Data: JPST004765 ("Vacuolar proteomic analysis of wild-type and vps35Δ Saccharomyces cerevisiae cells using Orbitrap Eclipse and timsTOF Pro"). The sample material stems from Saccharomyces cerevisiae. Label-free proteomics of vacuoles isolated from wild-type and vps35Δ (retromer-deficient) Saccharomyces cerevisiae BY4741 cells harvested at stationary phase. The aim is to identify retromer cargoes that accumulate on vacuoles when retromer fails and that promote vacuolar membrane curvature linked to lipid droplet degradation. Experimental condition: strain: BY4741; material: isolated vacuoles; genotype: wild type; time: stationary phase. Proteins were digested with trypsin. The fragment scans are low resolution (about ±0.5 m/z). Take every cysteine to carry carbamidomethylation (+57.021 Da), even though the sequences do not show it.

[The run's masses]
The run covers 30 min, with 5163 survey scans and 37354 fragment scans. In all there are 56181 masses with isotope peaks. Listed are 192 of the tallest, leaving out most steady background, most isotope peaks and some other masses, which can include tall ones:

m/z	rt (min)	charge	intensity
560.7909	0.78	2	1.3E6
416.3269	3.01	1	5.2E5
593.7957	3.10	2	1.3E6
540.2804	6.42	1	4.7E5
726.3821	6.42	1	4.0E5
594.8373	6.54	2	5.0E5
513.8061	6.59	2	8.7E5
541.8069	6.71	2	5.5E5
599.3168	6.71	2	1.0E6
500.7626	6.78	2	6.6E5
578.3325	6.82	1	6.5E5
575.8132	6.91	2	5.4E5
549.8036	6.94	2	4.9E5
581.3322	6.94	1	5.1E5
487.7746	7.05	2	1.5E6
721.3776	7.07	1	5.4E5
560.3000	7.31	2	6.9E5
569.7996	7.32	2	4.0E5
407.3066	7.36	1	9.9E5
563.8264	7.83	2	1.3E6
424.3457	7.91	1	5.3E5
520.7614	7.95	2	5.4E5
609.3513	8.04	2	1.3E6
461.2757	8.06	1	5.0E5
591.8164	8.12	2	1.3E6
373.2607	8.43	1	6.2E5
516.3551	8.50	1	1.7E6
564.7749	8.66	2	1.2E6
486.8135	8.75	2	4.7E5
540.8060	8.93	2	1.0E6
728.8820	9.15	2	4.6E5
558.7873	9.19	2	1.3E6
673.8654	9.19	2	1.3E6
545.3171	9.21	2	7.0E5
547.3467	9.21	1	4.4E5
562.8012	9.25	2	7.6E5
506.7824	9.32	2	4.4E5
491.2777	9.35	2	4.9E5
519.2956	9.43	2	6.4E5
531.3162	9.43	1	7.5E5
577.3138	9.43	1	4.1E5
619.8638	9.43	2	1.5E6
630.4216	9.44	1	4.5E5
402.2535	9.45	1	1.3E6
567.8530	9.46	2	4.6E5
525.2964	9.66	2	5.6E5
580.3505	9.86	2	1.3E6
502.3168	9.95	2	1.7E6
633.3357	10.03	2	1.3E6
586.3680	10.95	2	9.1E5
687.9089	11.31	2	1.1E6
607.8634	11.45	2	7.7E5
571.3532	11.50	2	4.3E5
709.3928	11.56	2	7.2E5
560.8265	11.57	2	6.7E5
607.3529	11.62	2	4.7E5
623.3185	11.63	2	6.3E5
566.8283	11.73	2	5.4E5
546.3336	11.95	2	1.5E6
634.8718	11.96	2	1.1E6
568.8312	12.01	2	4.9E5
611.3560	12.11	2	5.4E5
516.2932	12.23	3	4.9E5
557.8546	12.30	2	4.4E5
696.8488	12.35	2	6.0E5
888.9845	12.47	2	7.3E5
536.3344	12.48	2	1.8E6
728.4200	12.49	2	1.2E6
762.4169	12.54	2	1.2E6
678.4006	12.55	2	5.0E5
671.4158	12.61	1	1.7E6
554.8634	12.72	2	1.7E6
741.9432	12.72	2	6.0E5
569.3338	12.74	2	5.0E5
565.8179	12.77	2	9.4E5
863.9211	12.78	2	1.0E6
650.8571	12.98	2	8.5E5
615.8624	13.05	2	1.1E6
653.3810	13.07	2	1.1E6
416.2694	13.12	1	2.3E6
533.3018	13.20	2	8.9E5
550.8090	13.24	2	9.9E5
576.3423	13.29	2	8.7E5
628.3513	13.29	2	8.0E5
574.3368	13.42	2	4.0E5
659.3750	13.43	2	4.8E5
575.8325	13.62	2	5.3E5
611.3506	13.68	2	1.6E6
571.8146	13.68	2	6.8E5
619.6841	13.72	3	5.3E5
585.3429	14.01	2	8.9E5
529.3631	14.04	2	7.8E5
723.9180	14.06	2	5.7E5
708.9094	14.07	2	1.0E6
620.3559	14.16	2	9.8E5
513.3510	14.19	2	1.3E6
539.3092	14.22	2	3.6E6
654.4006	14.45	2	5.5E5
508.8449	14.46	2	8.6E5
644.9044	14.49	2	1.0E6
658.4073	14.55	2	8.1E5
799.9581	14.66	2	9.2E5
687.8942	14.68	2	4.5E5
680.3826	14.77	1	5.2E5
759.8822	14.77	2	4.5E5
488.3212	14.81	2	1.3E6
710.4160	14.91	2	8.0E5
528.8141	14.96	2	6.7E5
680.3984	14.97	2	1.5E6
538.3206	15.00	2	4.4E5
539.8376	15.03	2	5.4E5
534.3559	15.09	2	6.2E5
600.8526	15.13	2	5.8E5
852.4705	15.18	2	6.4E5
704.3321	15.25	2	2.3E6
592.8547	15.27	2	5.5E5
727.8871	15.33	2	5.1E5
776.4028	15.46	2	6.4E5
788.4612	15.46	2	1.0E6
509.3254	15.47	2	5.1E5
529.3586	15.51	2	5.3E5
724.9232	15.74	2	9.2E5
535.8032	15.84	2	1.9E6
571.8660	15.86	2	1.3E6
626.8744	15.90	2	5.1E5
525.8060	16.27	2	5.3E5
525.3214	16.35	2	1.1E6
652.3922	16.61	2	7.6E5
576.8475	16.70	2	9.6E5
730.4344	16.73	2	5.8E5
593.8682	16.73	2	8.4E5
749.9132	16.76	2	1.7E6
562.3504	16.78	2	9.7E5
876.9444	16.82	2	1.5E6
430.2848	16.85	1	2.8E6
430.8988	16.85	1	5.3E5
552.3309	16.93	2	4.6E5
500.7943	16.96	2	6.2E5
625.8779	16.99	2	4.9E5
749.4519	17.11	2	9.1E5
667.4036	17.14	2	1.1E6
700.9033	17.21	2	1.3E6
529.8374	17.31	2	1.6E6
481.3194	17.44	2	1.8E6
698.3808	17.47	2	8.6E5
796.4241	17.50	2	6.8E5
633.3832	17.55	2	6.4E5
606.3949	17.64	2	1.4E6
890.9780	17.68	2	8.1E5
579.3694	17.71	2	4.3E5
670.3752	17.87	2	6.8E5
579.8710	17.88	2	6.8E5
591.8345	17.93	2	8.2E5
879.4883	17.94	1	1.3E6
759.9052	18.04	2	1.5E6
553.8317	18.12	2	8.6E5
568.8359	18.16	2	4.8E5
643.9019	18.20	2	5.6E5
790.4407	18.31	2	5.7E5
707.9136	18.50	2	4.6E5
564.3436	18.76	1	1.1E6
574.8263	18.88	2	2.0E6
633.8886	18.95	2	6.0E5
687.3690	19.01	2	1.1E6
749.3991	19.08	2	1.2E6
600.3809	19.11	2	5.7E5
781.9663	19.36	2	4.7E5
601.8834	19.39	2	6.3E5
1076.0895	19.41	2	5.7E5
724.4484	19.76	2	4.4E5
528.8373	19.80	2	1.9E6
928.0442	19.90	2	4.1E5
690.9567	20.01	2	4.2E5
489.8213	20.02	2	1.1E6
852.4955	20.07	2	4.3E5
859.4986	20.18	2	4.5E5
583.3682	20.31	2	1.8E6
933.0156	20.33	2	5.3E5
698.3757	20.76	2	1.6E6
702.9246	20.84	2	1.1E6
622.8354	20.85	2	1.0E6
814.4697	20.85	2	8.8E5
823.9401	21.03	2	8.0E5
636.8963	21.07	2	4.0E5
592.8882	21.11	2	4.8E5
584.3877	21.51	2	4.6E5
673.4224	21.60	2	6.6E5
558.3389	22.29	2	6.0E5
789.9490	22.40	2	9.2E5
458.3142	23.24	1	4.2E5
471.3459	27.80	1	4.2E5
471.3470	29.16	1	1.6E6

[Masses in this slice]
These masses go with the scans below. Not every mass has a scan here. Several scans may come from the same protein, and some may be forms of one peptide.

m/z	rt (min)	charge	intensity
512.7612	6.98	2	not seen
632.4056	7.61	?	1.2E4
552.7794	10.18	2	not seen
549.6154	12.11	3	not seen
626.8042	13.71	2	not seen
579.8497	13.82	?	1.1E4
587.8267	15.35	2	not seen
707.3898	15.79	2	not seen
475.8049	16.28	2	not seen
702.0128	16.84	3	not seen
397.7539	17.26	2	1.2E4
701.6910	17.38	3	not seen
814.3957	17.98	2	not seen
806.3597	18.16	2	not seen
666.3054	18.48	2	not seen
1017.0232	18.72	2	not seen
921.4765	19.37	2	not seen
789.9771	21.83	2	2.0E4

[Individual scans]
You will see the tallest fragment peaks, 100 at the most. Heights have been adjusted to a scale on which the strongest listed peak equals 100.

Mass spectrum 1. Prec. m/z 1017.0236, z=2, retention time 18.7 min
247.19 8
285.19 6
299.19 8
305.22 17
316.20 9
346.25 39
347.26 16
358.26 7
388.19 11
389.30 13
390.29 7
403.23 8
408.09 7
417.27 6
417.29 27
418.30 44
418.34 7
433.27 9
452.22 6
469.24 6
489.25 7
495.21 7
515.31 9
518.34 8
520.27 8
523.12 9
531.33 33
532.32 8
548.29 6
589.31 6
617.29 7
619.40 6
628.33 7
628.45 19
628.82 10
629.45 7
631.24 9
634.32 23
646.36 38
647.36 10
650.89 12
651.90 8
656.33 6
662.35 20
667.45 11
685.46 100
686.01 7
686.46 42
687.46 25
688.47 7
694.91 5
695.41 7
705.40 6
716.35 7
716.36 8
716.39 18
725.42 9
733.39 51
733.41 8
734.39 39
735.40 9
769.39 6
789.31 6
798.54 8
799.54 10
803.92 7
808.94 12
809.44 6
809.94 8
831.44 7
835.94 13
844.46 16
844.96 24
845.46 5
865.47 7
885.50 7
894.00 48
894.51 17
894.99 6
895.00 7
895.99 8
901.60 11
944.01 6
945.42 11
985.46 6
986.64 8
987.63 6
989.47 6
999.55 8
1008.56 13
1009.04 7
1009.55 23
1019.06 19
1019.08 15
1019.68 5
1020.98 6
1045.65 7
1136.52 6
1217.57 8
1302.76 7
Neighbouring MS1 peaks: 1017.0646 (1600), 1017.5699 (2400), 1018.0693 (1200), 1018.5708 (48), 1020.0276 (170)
Matched peaks:
305.22  y3+
418.30  y4+
628.45  y6+
685.46  y7+
798.54  y8+
986.64  y10+
650.89  y13++
808.94  y16++
844.46  y17++
894.00  y18++
247.19  b2+
346.25  b3+
417.29  b4+
646.36  b6+
733.39  b7+
667.45  y7-H2O+
716.39  b7-NH3+
1217.57  b12-H2O+
389.30  a4+
705.40  a7+
531.33  b5+ or y5+
647.36  b6+ M+1
987.63  y10+ M+1
Match: FVVANDSPCGSTIGPILASK 0.99
Source protein: Aspartyl aminopeptidase 4 (APE4, P38821)

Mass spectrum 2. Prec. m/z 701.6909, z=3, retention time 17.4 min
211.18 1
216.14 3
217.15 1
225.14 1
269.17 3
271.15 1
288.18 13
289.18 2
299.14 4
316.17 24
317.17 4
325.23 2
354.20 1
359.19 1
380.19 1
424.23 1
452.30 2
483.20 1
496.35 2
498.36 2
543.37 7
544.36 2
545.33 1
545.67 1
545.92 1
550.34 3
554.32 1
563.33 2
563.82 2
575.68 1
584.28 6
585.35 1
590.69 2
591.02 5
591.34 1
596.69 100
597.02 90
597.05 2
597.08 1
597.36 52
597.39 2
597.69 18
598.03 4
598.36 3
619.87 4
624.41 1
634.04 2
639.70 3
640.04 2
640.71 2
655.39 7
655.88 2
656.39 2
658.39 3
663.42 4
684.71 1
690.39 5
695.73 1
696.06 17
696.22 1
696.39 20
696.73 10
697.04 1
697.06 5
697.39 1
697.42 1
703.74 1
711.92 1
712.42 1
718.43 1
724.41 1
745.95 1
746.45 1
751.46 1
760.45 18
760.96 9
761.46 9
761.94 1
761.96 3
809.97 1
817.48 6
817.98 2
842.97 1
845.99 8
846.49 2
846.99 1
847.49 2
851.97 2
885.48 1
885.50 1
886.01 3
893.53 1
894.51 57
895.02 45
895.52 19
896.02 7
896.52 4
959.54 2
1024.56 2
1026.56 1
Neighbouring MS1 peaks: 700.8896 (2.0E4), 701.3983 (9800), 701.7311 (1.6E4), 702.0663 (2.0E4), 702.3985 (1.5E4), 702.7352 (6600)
Matched peaks:
543.37  y5+
658.39  y6+
563.33  y11++
619.87  y12++
655.39  y13++
760.45  y15++
817.48  y16++
845.99  y17++
894.51  y18++
596.69  y18+++
316.17  b2+
584.28  b5+
663.42  b6-H2O+
288.18  y2+ or a2+
696.06  p-H2O+++
544.36  y5+ M+1
585.35  b5+ M+1
Match: WEPGNPIAITGAHTDSPALR 0.99
Source protein: Aspartyl aminopeptidase 4 (APE4, P38821)

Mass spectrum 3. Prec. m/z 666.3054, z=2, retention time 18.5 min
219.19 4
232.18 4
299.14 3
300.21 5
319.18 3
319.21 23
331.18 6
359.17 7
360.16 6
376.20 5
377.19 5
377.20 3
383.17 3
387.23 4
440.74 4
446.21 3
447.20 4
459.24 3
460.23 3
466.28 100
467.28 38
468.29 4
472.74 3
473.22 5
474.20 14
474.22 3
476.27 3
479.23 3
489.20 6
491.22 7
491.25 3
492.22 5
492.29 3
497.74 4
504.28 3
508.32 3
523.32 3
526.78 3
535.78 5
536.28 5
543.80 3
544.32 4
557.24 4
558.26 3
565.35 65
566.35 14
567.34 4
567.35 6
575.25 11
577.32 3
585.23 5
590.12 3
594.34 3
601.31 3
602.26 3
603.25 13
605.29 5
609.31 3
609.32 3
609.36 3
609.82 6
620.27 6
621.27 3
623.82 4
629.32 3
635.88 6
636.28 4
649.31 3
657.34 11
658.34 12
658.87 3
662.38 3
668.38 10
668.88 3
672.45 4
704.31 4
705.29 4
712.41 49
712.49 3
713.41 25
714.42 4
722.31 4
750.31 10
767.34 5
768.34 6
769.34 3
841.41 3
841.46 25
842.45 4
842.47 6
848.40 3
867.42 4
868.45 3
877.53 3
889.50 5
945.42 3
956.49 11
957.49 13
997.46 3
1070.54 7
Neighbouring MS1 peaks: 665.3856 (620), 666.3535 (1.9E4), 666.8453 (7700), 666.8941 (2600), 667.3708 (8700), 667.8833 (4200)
Matched peaks:
232.18  y2+
319.21  y3+
466.28  y4+
565.35  y5+
712.41  y6+
841.46  y7+
956.49  y8+
1070.54  y9+
376.20  b4+
491.22  b5+
620.27  b6+
767.34  b7+
359.17  b4-NH3+
473.22  b5-H2O+
474.20  b5-NH3+
602.26  b6-H2O+
603.25  b6-NH3+
750.31  b7-NH3+
848.40  b8-H2O+
657.34  p-H2O++
467.28  y4+ M+1
566.35  y5+ M+1
621.27  b6+ M+1
842.45  y7+ M+1
Match: GGFNDEFVFSGR 0.99
Source protein: Aspartyl aminopeptidase 4 (APE4, P38821)

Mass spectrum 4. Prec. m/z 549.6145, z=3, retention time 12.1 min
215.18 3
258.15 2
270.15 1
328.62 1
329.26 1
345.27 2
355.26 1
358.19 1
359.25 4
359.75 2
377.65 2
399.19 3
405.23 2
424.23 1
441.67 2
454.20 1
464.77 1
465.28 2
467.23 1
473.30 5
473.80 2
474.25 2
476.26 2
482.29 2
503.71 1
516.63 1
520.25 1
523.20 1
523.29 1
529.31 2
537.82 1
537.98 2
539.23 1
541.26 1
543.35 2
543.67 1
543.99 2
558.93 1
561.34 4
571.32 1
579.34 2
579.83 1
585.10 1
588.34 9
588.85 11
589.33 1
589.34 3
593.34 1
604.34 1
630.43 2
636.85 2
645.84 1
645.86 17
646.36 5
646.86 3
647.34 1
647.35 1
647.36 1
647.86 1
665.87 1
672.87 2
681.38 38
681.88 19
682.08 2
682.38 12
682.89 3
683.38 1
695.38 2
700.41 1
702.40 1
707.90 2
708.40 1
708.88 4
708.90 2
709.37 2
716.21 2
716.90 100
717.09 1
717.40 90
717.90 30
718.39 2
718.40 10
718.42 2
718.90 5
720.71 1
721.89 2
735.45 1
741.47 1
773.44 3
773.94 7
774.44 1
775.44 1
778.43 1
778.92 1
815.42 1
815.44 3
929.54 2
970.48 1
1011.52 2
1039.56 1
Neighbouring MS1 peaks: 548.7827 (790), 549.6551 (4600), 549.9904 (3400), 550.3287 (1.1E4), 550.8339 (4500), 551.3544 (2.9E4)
Matched peaks:
561.34  y5+
717.40  y6+
473.30  y8++
537.98  y9++
588.34  y10++
645.86  y11++
681.38  y12++
716.90  y13++
773.44  y14++
215.18  b2+
815.44  b8+
543.35  y5-H2O+
579.34  y10-H2O++
399.19  b8-H2O++
258.15  a3+
Match: TLAADTEIDRESGIR 0.99
Source protein: Aspartyl aminopeptidase 4 (APE4, P38821)

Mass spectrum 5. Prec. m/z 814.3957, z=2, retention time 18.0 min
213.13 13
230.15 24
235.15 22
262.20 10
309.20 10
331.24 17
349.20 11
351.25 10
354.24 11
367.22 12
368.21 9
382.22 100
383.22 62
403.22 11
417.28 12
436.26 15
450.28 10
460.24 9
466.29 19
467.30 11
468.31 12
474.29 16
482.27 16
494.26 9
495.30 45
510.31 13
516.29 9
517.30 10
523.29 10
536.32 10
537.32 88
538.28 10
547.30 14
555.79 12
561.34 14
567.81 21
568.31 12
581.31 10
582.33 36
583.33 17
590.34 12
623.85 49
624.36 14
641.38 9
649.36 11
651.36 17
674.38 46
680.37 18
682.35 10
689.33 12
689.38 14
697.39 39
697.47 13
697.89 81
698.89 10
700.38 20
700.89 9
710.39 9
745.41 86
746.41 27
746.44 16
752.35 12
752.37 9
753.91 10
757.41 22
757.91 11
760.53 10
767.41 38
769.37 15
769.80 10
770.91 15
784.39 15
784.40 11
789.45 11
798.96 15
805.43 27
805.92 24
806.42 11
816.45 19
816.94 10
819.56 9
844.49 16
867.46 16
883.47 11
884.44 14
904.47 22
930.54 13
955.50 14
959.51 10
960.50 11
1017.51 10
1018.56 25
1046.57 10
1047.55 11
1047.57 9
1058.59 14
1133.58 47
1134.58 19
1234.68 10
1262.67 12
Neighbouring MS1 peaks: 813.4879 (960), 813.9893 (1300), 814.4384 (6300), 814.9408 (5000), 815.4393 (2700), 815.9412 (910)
Matched peaks:
230.15  y2+
367.22  y3+
466.29  y4+
537.32  y5+
674.38  y6+
745.41  y7+
844.49  y8+
959.51  y9+
1046.57  y10+
1133.58  y11+
623.85  y12++
697.39  y13++
770.91  y14++
235.15  b2+
382.22  b3+
495.30  b4+
582.33  b5+
784.39  b7+
883.47  b8+
213.13  y2-NH3+
349.20  y3-H2O+
651.36  b6-H2O+
354.24  a3+
641.38  a6+
805.43  p-H2O++
538.28  y5+ M+1
583.33  b5+ M+1
746.41  y7+ M+1
1134.58  y11+ M+1
Match: SFFLSSDVAHAVHPN 0.99
Source protein: Aspartyl aminopeptidase 4 (APE4, P38821)

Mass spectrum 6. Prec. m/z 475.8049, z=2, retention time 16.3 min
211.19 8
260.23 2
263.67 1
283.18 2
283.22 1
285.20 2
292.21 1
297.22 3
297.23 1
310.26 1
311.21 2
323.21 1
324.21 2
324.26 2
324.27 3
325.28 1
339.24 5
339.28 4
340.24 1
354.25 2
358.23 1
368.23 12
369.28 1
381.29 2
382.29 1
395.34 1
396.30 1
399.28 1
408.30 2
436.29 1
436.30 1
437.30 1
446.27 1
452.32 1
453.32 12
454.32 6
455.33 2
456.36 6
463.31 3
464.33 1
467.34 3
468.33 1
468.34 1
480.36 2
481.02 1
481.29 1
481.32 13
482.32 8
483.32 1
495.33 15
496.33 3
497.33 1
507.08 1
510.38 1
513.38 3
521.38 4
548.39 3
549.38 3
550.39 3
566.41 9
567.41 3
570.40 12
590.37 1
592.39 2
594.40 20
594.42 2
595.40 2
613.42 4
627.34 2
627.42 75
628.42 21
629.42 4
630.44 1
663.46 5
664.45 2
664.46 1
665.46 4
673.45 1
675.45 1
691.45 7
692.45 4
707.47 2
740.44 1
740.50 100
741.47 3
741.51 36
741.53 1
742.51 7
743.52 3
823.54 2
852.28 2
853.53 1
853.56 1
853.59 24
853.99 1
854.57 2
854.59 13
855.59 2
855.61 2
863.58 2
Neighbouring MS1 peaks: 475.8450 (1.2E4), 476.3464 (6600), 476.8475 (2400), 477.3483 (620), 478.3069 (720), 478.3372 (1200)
Matched peaks:
456.36  y4+
513.38  y5+
570.40  y6+
627.42  y7+
740.50  y8+
853.59  y9+
211.19  b2+
324.27  b3+
495.33  b6+
691.45  b8+
663.46  a8+
628.42  y7+ M+1
692.45  b8+ M+1
741.47  y8+ M+1
Match: PLLGGGPVIK 0.99
Source protein: Aspartyl aminopeptidase 4 (APE4, P38821)

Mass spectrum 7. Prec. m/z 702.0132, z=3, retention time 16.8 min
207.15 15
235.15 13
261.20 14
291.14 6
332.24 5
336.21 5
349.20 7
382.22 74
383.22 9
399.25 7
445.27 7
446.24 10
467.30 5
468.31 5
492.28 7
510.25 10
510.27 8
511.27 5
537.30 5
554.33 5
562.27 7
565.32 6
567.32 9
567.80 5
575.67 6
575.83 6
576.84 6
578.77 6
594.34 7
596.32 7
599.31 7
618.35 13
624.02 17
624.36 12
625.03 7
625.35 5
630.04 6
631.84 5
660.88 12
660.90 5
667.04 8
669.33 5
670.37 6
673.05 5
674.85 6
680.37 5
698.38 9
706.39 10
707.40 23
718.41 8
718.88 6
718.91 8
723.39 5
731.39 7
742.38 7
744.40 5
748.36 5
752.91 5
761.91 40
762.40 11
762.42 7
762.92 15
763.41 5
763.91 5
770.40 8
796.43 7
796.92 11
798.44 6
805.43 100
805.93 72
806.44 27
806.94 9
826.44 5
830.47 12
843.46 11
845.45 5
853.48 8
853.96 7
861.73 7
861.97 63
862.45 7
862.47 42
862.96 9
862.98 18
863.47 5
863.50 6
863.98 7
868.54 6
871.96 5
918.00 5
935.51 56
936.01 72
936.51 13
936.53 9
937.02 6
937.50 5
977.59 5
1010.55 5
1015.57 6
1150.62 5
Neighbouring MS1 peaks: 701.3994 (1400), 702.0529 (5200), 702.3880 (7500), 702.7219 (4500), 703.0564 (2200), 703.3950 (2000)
Relative to scan 5, this peptide measures about 476.24 Da heavier. The peaks in common include that scan's b2+ and b3+. Shifted by that mass, divided by the ion's charge: scan 5's y2+ to 706.39 (y6+ here), y3+ to 843.46 (y7+ here), y6+ to 1150.62 (y10+ here), y12++ to 861.97 (y16++ here), y13++ to 935.51 (y17++ here).
Matched peaks:
261.20  y2+
332.24  y3+
706.39  y6+
843.46  y7+
1150.62  y10+
575.83  y10++
660.88  y12++
718.41  y13++
761.91  y14++
861.97  y16++
935.51  y17++
624.02  y17+++
235.15  b2+
382.22  b3+
669.33  b6+
748.36  b14++
826.44  y7-NH3+
207.15  a2+
805.43  y15++ or b15++
383.22  b3+ M+1
Match: SFFLSSDVAHAVHPNYANK 0.99
Source protein: Aspartyl aminopeptidase 4 (APE4, P38821)

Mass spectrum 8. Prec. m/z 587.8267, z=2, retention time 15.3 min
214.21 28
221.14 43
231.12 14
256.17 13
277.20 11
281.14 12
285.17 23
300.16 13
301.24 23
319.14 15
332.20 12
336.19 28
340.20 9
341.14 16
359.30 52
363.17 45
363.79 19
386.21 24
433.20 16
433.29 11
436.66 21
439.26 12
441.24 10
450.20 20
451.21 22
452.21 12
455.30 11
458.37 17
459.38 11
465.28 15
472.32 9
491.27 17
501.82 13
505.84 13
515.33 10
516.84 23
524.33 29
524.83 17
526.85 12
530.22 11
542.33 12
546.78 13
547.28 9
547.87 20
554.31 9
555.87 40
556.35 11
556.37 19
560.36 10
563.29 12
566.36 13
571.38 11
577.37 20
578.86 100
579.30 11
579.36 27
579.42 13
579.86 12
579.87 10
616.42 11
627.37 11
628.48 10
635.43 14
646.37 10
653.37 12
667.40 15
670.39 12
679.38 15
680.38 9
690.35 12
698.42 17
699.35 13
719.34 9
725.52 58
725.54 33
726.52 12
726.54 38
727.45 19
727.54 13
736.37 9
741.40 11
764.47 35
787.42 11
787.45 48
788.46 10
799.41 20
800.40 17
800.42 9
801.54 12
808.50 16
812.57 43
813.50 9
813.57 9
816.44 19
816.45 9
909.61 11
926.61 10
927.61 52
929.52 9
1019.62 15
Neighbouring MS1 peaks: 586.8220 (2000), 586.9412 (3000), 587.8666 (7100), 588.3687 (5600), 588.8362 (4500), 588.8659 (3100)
Matched peaks:
359.30  y3+
458.37  y4+
571.38  y5+
628.48  y6+
725.52  y7+
812.57  y8+
926.61  y9+
363.17  b3+
450.20  b4+
547.28  b5+
816.44  b8+
929.52  b9+
909.61  y9-NH3+
231.12  b2-H2O+
433.20  b4-NH3+
530.22  b5-NH3+
799.41  b8-NH3+
221.14  a2+
578.86  p-H2O++
813.50  y8+ M+1
Match: M(+15.99)TNSPGLVLVK 0.99
Source protein: Aspartyl aminopeptidase 4 (APE4, P38821)

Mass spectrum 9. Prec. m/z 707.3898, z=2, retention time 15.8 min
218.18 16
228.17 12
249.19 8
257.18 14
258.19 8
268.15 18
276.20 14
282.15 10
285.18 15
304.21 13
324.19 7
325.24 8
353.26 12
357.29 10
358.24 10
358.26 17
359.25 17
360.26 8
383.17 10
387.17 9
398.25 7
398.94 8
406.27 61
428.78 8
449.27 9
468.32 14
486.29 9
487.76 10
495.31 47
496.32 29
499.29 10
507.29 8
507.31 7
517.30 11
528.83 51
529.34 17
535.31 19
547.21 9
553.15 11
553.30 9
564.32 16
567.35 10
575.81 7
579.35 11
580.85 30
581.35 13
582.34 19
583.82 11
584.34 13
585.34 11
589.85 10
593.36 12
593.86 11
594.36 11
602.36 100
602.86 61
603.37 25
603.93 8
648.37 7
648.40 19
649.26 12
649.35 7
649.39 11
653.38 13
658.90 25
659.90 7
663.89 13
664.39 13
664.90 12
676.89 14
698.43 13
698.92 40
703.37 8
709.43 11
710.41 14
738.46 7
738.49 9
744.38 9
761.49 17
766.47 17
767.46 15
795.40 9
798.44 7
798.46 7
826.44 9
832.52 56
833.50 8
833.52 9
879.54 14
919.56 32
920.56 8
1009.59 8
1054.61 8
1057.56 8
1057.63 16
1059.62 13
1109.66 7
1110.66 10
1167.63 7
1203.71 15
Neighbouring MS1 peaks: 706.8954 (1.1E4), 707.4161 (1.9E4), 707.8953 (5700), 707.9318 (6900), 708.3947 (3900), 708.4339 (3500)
Matched peaks:
218.18  y2+
406.27  y4+
535.31  y5+
648.40  y6+
761.49  y7+
832.52  y8+
919.56  y9+
528.83  y10++
1203.71  y11+
602.36  y11++
658.90  y12++
358.26  b3+
495.31  b4+
582.34  b5+
653.38  b6+
766.47  b7+
879.54  b8+
1109.66  b10+
517.30  y5-H2O+
564.32  b5-H2O+
738.46  a7+
698.43  p-H2O++
833.50  y8+ M+1
920.56  y9+ M+1
Match: PLFHSAILETSAK 0.99
Source protein: Aspartyl aminopeptidase 4 (APE4, P38821)

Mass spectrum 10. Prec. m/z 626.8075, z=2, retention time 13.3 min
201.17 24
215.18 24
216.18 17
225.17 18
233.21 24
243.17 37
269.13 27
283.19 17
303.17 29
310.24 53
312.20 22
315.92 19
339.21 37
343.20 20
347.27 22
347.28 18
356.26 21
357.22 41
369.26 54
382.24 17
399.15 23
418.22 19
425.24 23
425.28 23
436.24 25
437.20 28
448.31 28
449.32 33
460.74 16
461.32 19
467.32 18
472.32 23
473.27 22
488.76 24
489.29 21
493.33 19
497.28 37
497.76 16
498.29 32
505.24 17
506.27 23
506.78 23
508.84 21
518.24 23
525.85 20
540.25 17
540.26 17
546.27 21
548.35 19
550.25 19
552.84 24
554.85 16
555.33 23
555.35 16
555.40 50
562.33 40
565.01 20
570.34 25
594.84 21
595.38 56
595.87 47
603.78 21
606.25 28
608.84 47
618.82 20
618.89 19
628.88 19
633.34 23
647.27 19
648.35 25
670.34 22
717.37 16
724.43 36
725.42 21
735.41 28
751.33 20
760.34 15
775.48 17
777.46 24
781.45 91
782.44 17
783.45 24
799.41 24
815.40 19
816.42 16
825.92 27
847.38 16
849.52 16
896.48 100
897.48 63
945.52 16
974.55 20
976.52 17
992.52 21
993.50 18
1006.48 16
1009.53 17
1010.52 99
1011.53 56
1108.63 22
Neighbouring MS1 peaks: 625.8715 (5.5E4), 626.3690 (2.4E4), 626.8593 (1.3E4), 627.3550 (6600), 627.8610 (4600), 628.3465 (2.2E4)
Matched peaks:
347.27  y3+
448.31  y4+
595.38  y5+
724.43  y6+
781.45  y7+
896.48  y8+
1010.52  y9+
562.33  y10++
243.17  b2+
357.22  b3+
472.32  b4+
992.52  y9-H2O+
225.17  b2-H2O+
339.21  b3-H2O+
215.18  a2+
725.42  y6+ M+1
782.44  y7+ M+1
897.48  y8+ M+1
1011.53  y9+ M+1
Match: EINN(+0.98)GEFTSIK 0.99
Source protein: Aspartyl aminopeptidase 4 (APE4, P38821)

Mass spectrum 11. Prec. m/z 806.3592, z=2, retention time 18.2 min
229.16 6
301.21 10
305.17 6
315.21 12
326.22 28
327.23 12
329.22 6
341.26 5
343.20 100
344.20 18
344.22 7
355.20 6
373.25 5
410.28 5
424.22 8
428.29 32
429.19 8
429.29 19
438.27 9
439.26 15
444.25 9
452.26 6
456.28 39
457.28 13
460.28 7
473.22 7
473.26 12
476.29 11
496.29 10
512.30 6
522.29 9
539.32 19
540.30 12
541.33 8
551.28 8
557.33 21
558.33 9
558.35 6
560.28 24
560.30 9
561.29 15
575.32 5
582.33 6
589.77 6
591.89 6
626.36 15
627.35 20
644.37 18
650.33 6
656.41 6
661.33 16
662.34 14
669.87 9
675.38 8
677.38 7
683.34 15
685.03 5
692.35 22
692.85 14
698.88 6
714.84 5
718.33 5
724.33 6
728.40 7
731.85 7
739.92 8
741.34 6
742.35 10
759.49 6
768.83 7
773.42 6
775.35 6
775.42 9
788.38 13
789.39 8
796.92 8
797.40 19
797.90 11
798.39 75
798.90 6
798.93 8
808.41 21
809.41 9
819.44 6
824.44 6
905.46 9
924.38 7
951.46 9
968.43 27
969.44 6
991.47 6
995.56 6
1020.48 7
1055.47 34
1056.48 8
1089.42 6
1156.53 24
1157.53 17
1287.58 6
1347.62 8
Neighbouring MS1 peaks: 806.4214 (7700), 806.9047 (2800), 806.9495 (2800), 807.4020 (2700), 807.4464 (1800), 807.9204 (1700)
Matched peaks:
326.22  y3+
473.26  y4+
560.28  y5+
661.33  y6+
808.41  y7+
968.43  y8+
1055.47  y9+
1156.53  y10+
692.35  y12++
229.16  b2+
343.20  b3+
456.28  b4+
557.33  b5+
644.37  b6+
951.46  b8+
438.27  b4-H2O+
439.26  b4-NH3+
539.32  b5-H2O+
626.36  b6-H2O+
627.35  b6-NH3+
315.21  a3+
428.29  a4+
797.40  p-H2O++
457.28  b4+ M+1
558.33  b5+ M+1
809.41  y7+ M+1
969.44  y8+ M+1
1056.48  y9+ M+1
1157.53  y10+ M+1
Match: LDNLTSCFTSM(+15.99)HGL 0.99
Source protein: Aspartyl aminopeptidase 4 (APE4, P38821)

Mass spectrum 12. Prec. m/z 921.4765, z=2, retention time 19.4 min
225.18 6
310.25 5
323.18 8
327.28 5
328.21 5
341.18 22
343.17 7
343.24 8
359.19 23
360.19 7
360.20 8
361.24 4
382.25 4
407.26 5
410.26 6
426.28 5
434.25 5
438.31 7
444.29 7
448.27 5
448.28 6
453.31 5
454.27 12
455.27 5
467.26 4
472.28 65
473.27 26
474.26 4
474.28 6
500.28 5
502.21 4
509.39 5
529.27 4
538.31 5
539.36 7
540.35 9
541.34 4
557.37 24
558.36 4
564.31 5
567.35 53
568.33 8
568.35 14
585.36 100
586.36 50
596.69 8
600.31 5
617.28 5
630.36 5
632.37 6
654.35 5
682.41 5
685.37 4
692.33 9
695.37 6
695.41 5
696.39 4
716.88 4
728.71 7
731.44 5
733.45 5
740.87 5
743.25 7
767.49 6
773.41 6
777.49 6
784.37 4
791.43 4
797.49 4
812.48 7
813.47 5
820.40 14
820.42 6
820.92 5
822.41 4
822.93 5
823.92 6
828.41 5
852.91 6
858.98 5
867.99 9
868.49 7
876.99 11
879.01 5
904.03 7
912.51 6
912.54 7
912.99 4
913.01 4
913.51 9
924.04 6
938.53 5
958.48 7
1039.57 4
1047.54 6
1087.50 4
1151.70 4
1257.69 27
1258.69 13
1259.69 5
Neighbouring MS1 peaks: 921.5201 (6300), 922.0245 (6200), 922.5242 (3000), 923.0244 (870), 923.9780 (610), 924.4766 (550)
Matched peaks:
448.28  y4+
692.33  y6+
820.40  y7+
1047.54  y10+
1257.69  y12+
359.19  b3+
472.28  b4+
585.36  b5+
682.41  b6+
876.99  b16++
341.18  b3-H2O+
454.27  b4-H2O+
567.35  b5-H2O+
777.49  b7-H2O+
867.99  b16-H2O++
444.29  a4+
557.37  a5+
654.35  a6+
767.49  a7+
360.19  b3+ M+1
473.27  b4+ M+1
586.36  b5+ M+1
1258.69  y12+ M+1
Match: ETQLLPIGGLQEDKTEA 0.99
Source protein: Aspartyl aminopeptidase 4 (APE4, P38821)

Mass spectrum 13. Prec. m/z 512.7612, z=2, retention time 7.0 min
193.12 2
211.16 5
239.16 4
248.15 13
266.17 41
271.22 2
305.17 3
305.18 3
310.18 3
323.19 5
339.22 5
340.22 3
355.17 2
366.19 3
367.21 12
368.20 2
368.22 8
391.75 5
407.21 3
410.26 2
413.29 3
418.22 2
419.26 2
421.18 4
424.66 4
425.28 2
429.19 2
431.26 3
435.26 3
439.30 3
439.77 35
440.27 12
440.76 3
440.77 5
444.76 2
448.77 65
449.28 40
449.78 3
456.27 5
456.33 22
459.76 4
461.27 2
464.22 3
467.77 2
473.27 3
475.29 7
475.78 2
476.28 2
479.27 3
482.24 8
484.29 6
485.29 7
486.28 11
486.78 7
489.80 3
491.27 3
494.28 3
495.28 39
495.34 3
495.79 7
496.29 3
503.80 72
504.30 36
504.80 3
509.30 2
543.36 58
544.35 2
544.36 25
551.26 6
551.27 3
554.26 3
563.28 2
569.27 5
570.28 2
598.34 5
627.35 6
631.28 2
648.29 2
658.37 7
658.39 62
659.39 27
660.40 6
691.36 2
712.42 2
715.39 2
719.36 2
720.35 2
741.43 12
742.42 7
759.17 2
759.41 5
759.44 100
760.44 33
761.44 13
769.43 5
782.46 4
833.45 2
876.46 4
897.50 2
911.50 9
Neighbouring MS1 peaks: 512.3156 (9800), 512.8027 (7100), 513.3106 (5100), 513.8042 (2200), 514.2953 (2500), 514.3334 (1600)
Matched peaks:
456.33  y4+
543.36  y5+
658.39  y6+
759.44  y7+
448.77  y8++
266.17  b3+
367.21  b4+
482.24  b5+
569.27  b6+
271.22  y2-NH3+
439.30  y4-NH3+
741.43  y7-H2O+
248.15  b3-H2O+
464.22  b5-H2O+
551.26  b6-H2O+
648.29  b7-H2O+
719.36  b8-H2O+
339.22  a4+
503.80  p-H2O++
368.20  b4+ M+1
544.35  y5+ M+1
570.28  b6+ M+1
659.39  y6+ M+1
760.44  y7+ M+1
Match: GAHTDSPALR 0.99
Source protein: Aspartyl aminopeptidase 4 (APE4, P38821)

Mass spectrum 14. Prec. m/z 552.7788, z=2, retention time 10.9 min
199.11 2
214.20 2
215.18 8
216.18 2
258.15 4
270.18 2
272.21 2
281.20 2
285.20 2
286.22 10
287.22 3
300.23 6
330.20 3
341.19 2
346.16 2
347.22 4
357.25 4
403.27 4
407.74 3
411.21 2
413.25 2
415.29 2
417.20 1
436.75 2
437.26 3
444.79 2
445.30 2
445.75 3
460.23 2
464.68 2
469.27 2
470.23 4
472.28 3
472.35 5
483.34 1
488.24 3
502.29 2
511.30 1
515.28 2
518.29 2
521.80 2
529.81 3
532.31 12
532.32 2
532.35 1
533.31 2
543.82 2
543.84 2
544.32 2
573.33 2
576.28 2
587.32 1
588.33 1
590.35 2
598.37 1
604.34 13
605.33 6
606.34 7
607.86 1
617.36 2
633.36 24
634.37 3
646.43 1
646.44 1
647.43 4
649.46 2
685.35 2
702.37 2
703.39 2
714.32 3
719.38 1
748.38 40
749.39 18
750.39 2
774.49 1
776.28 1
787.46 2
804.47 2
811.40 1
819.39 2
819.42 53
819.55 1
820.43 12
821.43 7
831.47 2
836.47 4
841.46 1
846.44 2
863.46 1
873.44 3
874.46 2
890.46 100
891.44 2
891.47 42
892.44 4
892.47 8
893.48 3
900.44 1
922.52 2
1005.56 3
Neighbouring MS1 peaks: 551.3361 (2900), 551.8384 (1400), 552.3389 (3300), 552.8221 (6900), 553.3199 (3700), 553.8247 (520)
Compared with scan 4, the neutral mass is about 542.28 Da lighter. Shared peaks include scan 4's b2+. Moved by the same mass, divided by the ion's charge: that scan's y13++ to 445.75 (y8++ here), y14++ to 502.29 (y9++ here).
Matched peaks:
403.27  y3+
532.31  y4+
633.36  y5+
748.38  y6+
819.42  y7+
890.46  y8+
445.75  y8++
502.29  y9++
215.18  b2+
286.22  b3+
357.25  b4+
472.35  b5+
573.33  b6+
272.21  y2-H2O+
873.44  y8-NH3+
258.15  a3+
543.84  p-H2O++
634.37  y5+ M+1
749.39  y6+ M+1
874.46  y8-NH3+ M+1
891.44  y8+ M+1
Match: TLAADTEIDR 0.99
Source protein: Aspartyl aminopeptidase 4 (APE4, P38821)

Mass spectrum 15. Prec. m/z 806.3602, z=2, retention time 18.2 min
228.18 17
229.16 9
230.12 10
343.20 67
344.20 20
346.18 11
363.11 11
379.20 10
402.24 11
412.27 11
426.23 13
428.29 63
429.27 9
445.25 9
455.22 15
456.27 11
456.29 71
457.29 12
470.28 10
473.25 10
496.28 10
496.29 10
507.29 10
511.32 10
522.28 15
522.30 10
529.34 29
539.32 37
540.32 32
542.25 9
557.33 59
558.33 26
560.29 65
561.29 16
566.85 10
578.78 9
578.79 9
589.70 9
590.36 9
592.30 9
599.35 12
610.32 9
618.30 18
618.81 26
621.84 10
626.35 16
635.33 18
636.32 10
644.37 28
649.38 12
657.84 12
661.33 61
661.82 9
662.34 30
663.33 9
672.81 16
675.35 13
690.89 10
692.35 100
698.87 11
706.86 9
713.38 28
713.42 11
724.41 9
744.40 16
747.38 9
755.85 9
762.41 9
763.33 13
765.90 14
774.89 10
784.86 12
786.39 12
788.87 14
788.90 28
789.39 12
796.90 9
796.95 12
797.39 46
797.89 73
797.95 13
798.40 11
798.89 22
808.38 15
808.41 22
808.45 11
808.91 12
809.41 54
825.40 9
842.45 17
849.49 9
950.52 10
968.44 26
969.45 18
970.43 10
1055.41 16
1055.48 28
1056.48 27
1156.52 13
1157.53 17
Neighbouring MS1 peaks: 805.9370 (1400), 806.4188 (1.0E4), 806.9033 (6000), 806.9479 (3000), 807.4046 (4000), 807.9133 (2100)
Same precursor as scan 11 and at about the same time. Recurring here: scan 11's y4+, y5+, y6+, y7+, y8+, y9+, y10+ and y12++.
Matched peaks:
473.25  y4+
560.29  y5+
661.33  y6+
808.41  y7+
968.44  y8+
1055.48  y9+
1156.52  y10+
692.35  y12++
229.16  b2+
343.20  b3+
456.29  b4+
557.33  b5+
644.37  b6+
455.22  y4-H2O+
542.25  y5-H2O+
539.32  b5-H2O+
626.35  b6-H2O+
786.39  b7-H2O+
428.29  a4+
529.34  a5+
797.39  p-H2O++
457.29  b4+ M+1
558.33  b5+ M+1
561.29  y5+ M+1
969.45  y8+ M+1
Match: LDNLTSCFTSM(+15.99)HGL 0.99
Source protein: Aspartyl aminopeptidase 4 (APE4, P38821)

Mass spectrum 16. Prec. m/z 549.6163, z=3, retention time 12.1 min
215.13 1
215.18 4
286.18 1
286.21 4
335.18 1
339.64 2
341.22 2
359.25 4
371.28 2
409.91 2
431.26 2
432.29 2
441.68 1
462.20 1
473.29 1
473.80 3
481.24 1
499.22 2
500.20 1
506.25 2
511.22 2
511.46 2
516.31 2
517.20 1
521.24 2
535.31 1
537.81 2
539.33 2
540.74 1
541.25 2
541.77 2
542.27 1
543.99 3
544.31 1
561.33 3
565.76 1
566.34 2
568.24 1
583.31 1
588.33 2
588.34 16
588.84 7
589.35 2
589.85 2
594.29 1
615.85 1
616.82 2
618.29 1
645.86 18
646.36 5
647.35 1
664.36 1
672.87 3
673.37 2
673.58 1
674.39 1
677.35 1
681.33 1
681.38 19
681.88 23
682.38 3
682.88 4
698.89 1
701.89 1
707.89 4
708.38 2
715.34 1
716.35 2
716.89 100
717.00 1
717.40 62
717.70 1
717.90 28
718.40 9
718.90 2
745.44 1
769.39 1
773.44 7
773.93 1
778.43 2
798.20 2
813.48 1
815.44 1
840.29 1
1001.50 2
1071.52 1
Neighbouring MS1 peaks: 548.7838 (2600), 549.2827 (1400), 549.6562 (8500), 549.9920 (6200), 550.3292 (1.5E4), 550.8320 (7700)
Same precursor as scan 4 and at about the same time. The peaks in common include that scan's b2+, y5+, y6+, y10++, y11++, y12++, y13++ and y14++.
Matched peaks:
561.33  y5+
717.40  y6+
588.34  y10++
645.86  y11++
681.38  y12++
716.89  y13++
773.44  y14++
215.18  b2+
286.21  b3+
707.89  y13-H2O++
Match: TLAADTEIDRESGIR 0.99
Source protein: Aspartyl aminopeptidase 4 (APE4, P38821)

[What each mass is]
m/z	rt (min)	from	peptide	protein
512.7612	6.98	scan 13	GAHTDSPALR	APE4
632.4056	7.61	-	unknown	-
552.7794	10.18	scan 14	TLAADTEIDR	APE4
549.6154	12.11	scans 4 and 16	TLAADTEIDRESGIR	APE4
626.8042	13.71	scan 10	EINN(+0.98)GEFTSIK	APE4
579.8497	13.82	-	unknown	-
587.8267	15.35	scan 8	M(+15.99)TNSPGLVLVK	APE4
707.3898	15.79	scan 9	PLFHSAILETSAK	APE4
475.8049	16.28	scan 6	PLLGGGPVIK	APE4
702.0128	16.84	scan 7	SFFLSSDVAHAVHPNYANK	APE4
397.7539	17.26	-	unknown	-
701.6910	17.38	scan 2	WEPGNPIAITGAHTDSPALR	APE4
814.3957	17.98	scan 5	SFFLSSDVAHAVHPN	APE4
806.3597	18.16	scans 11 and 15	LDNLTSCFTSM(+15.99)HGL	APE4
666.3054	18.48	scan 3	GGFNDEFVFSGR	APE4
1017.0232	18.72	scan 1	FVVANDSPCGSTIGPILASK	APE4
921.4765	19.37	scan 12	ETQLLPIGGLQEDKTEA	APE4
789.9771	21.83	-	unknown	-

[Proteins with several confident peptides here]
- Scans 1, 2, 3, 4, 5, 6, 7, 8, 9, 10, 11, 12, 13, 14, 15 and 16: 14 peptides of Aspartyl aminopeptidase 4 (APE4, P38821). These scans cover residues 85-104, 187-203, 208-218, 260-300, 343-374, 381-390, 398-408 and 421-440 of its 490 residues.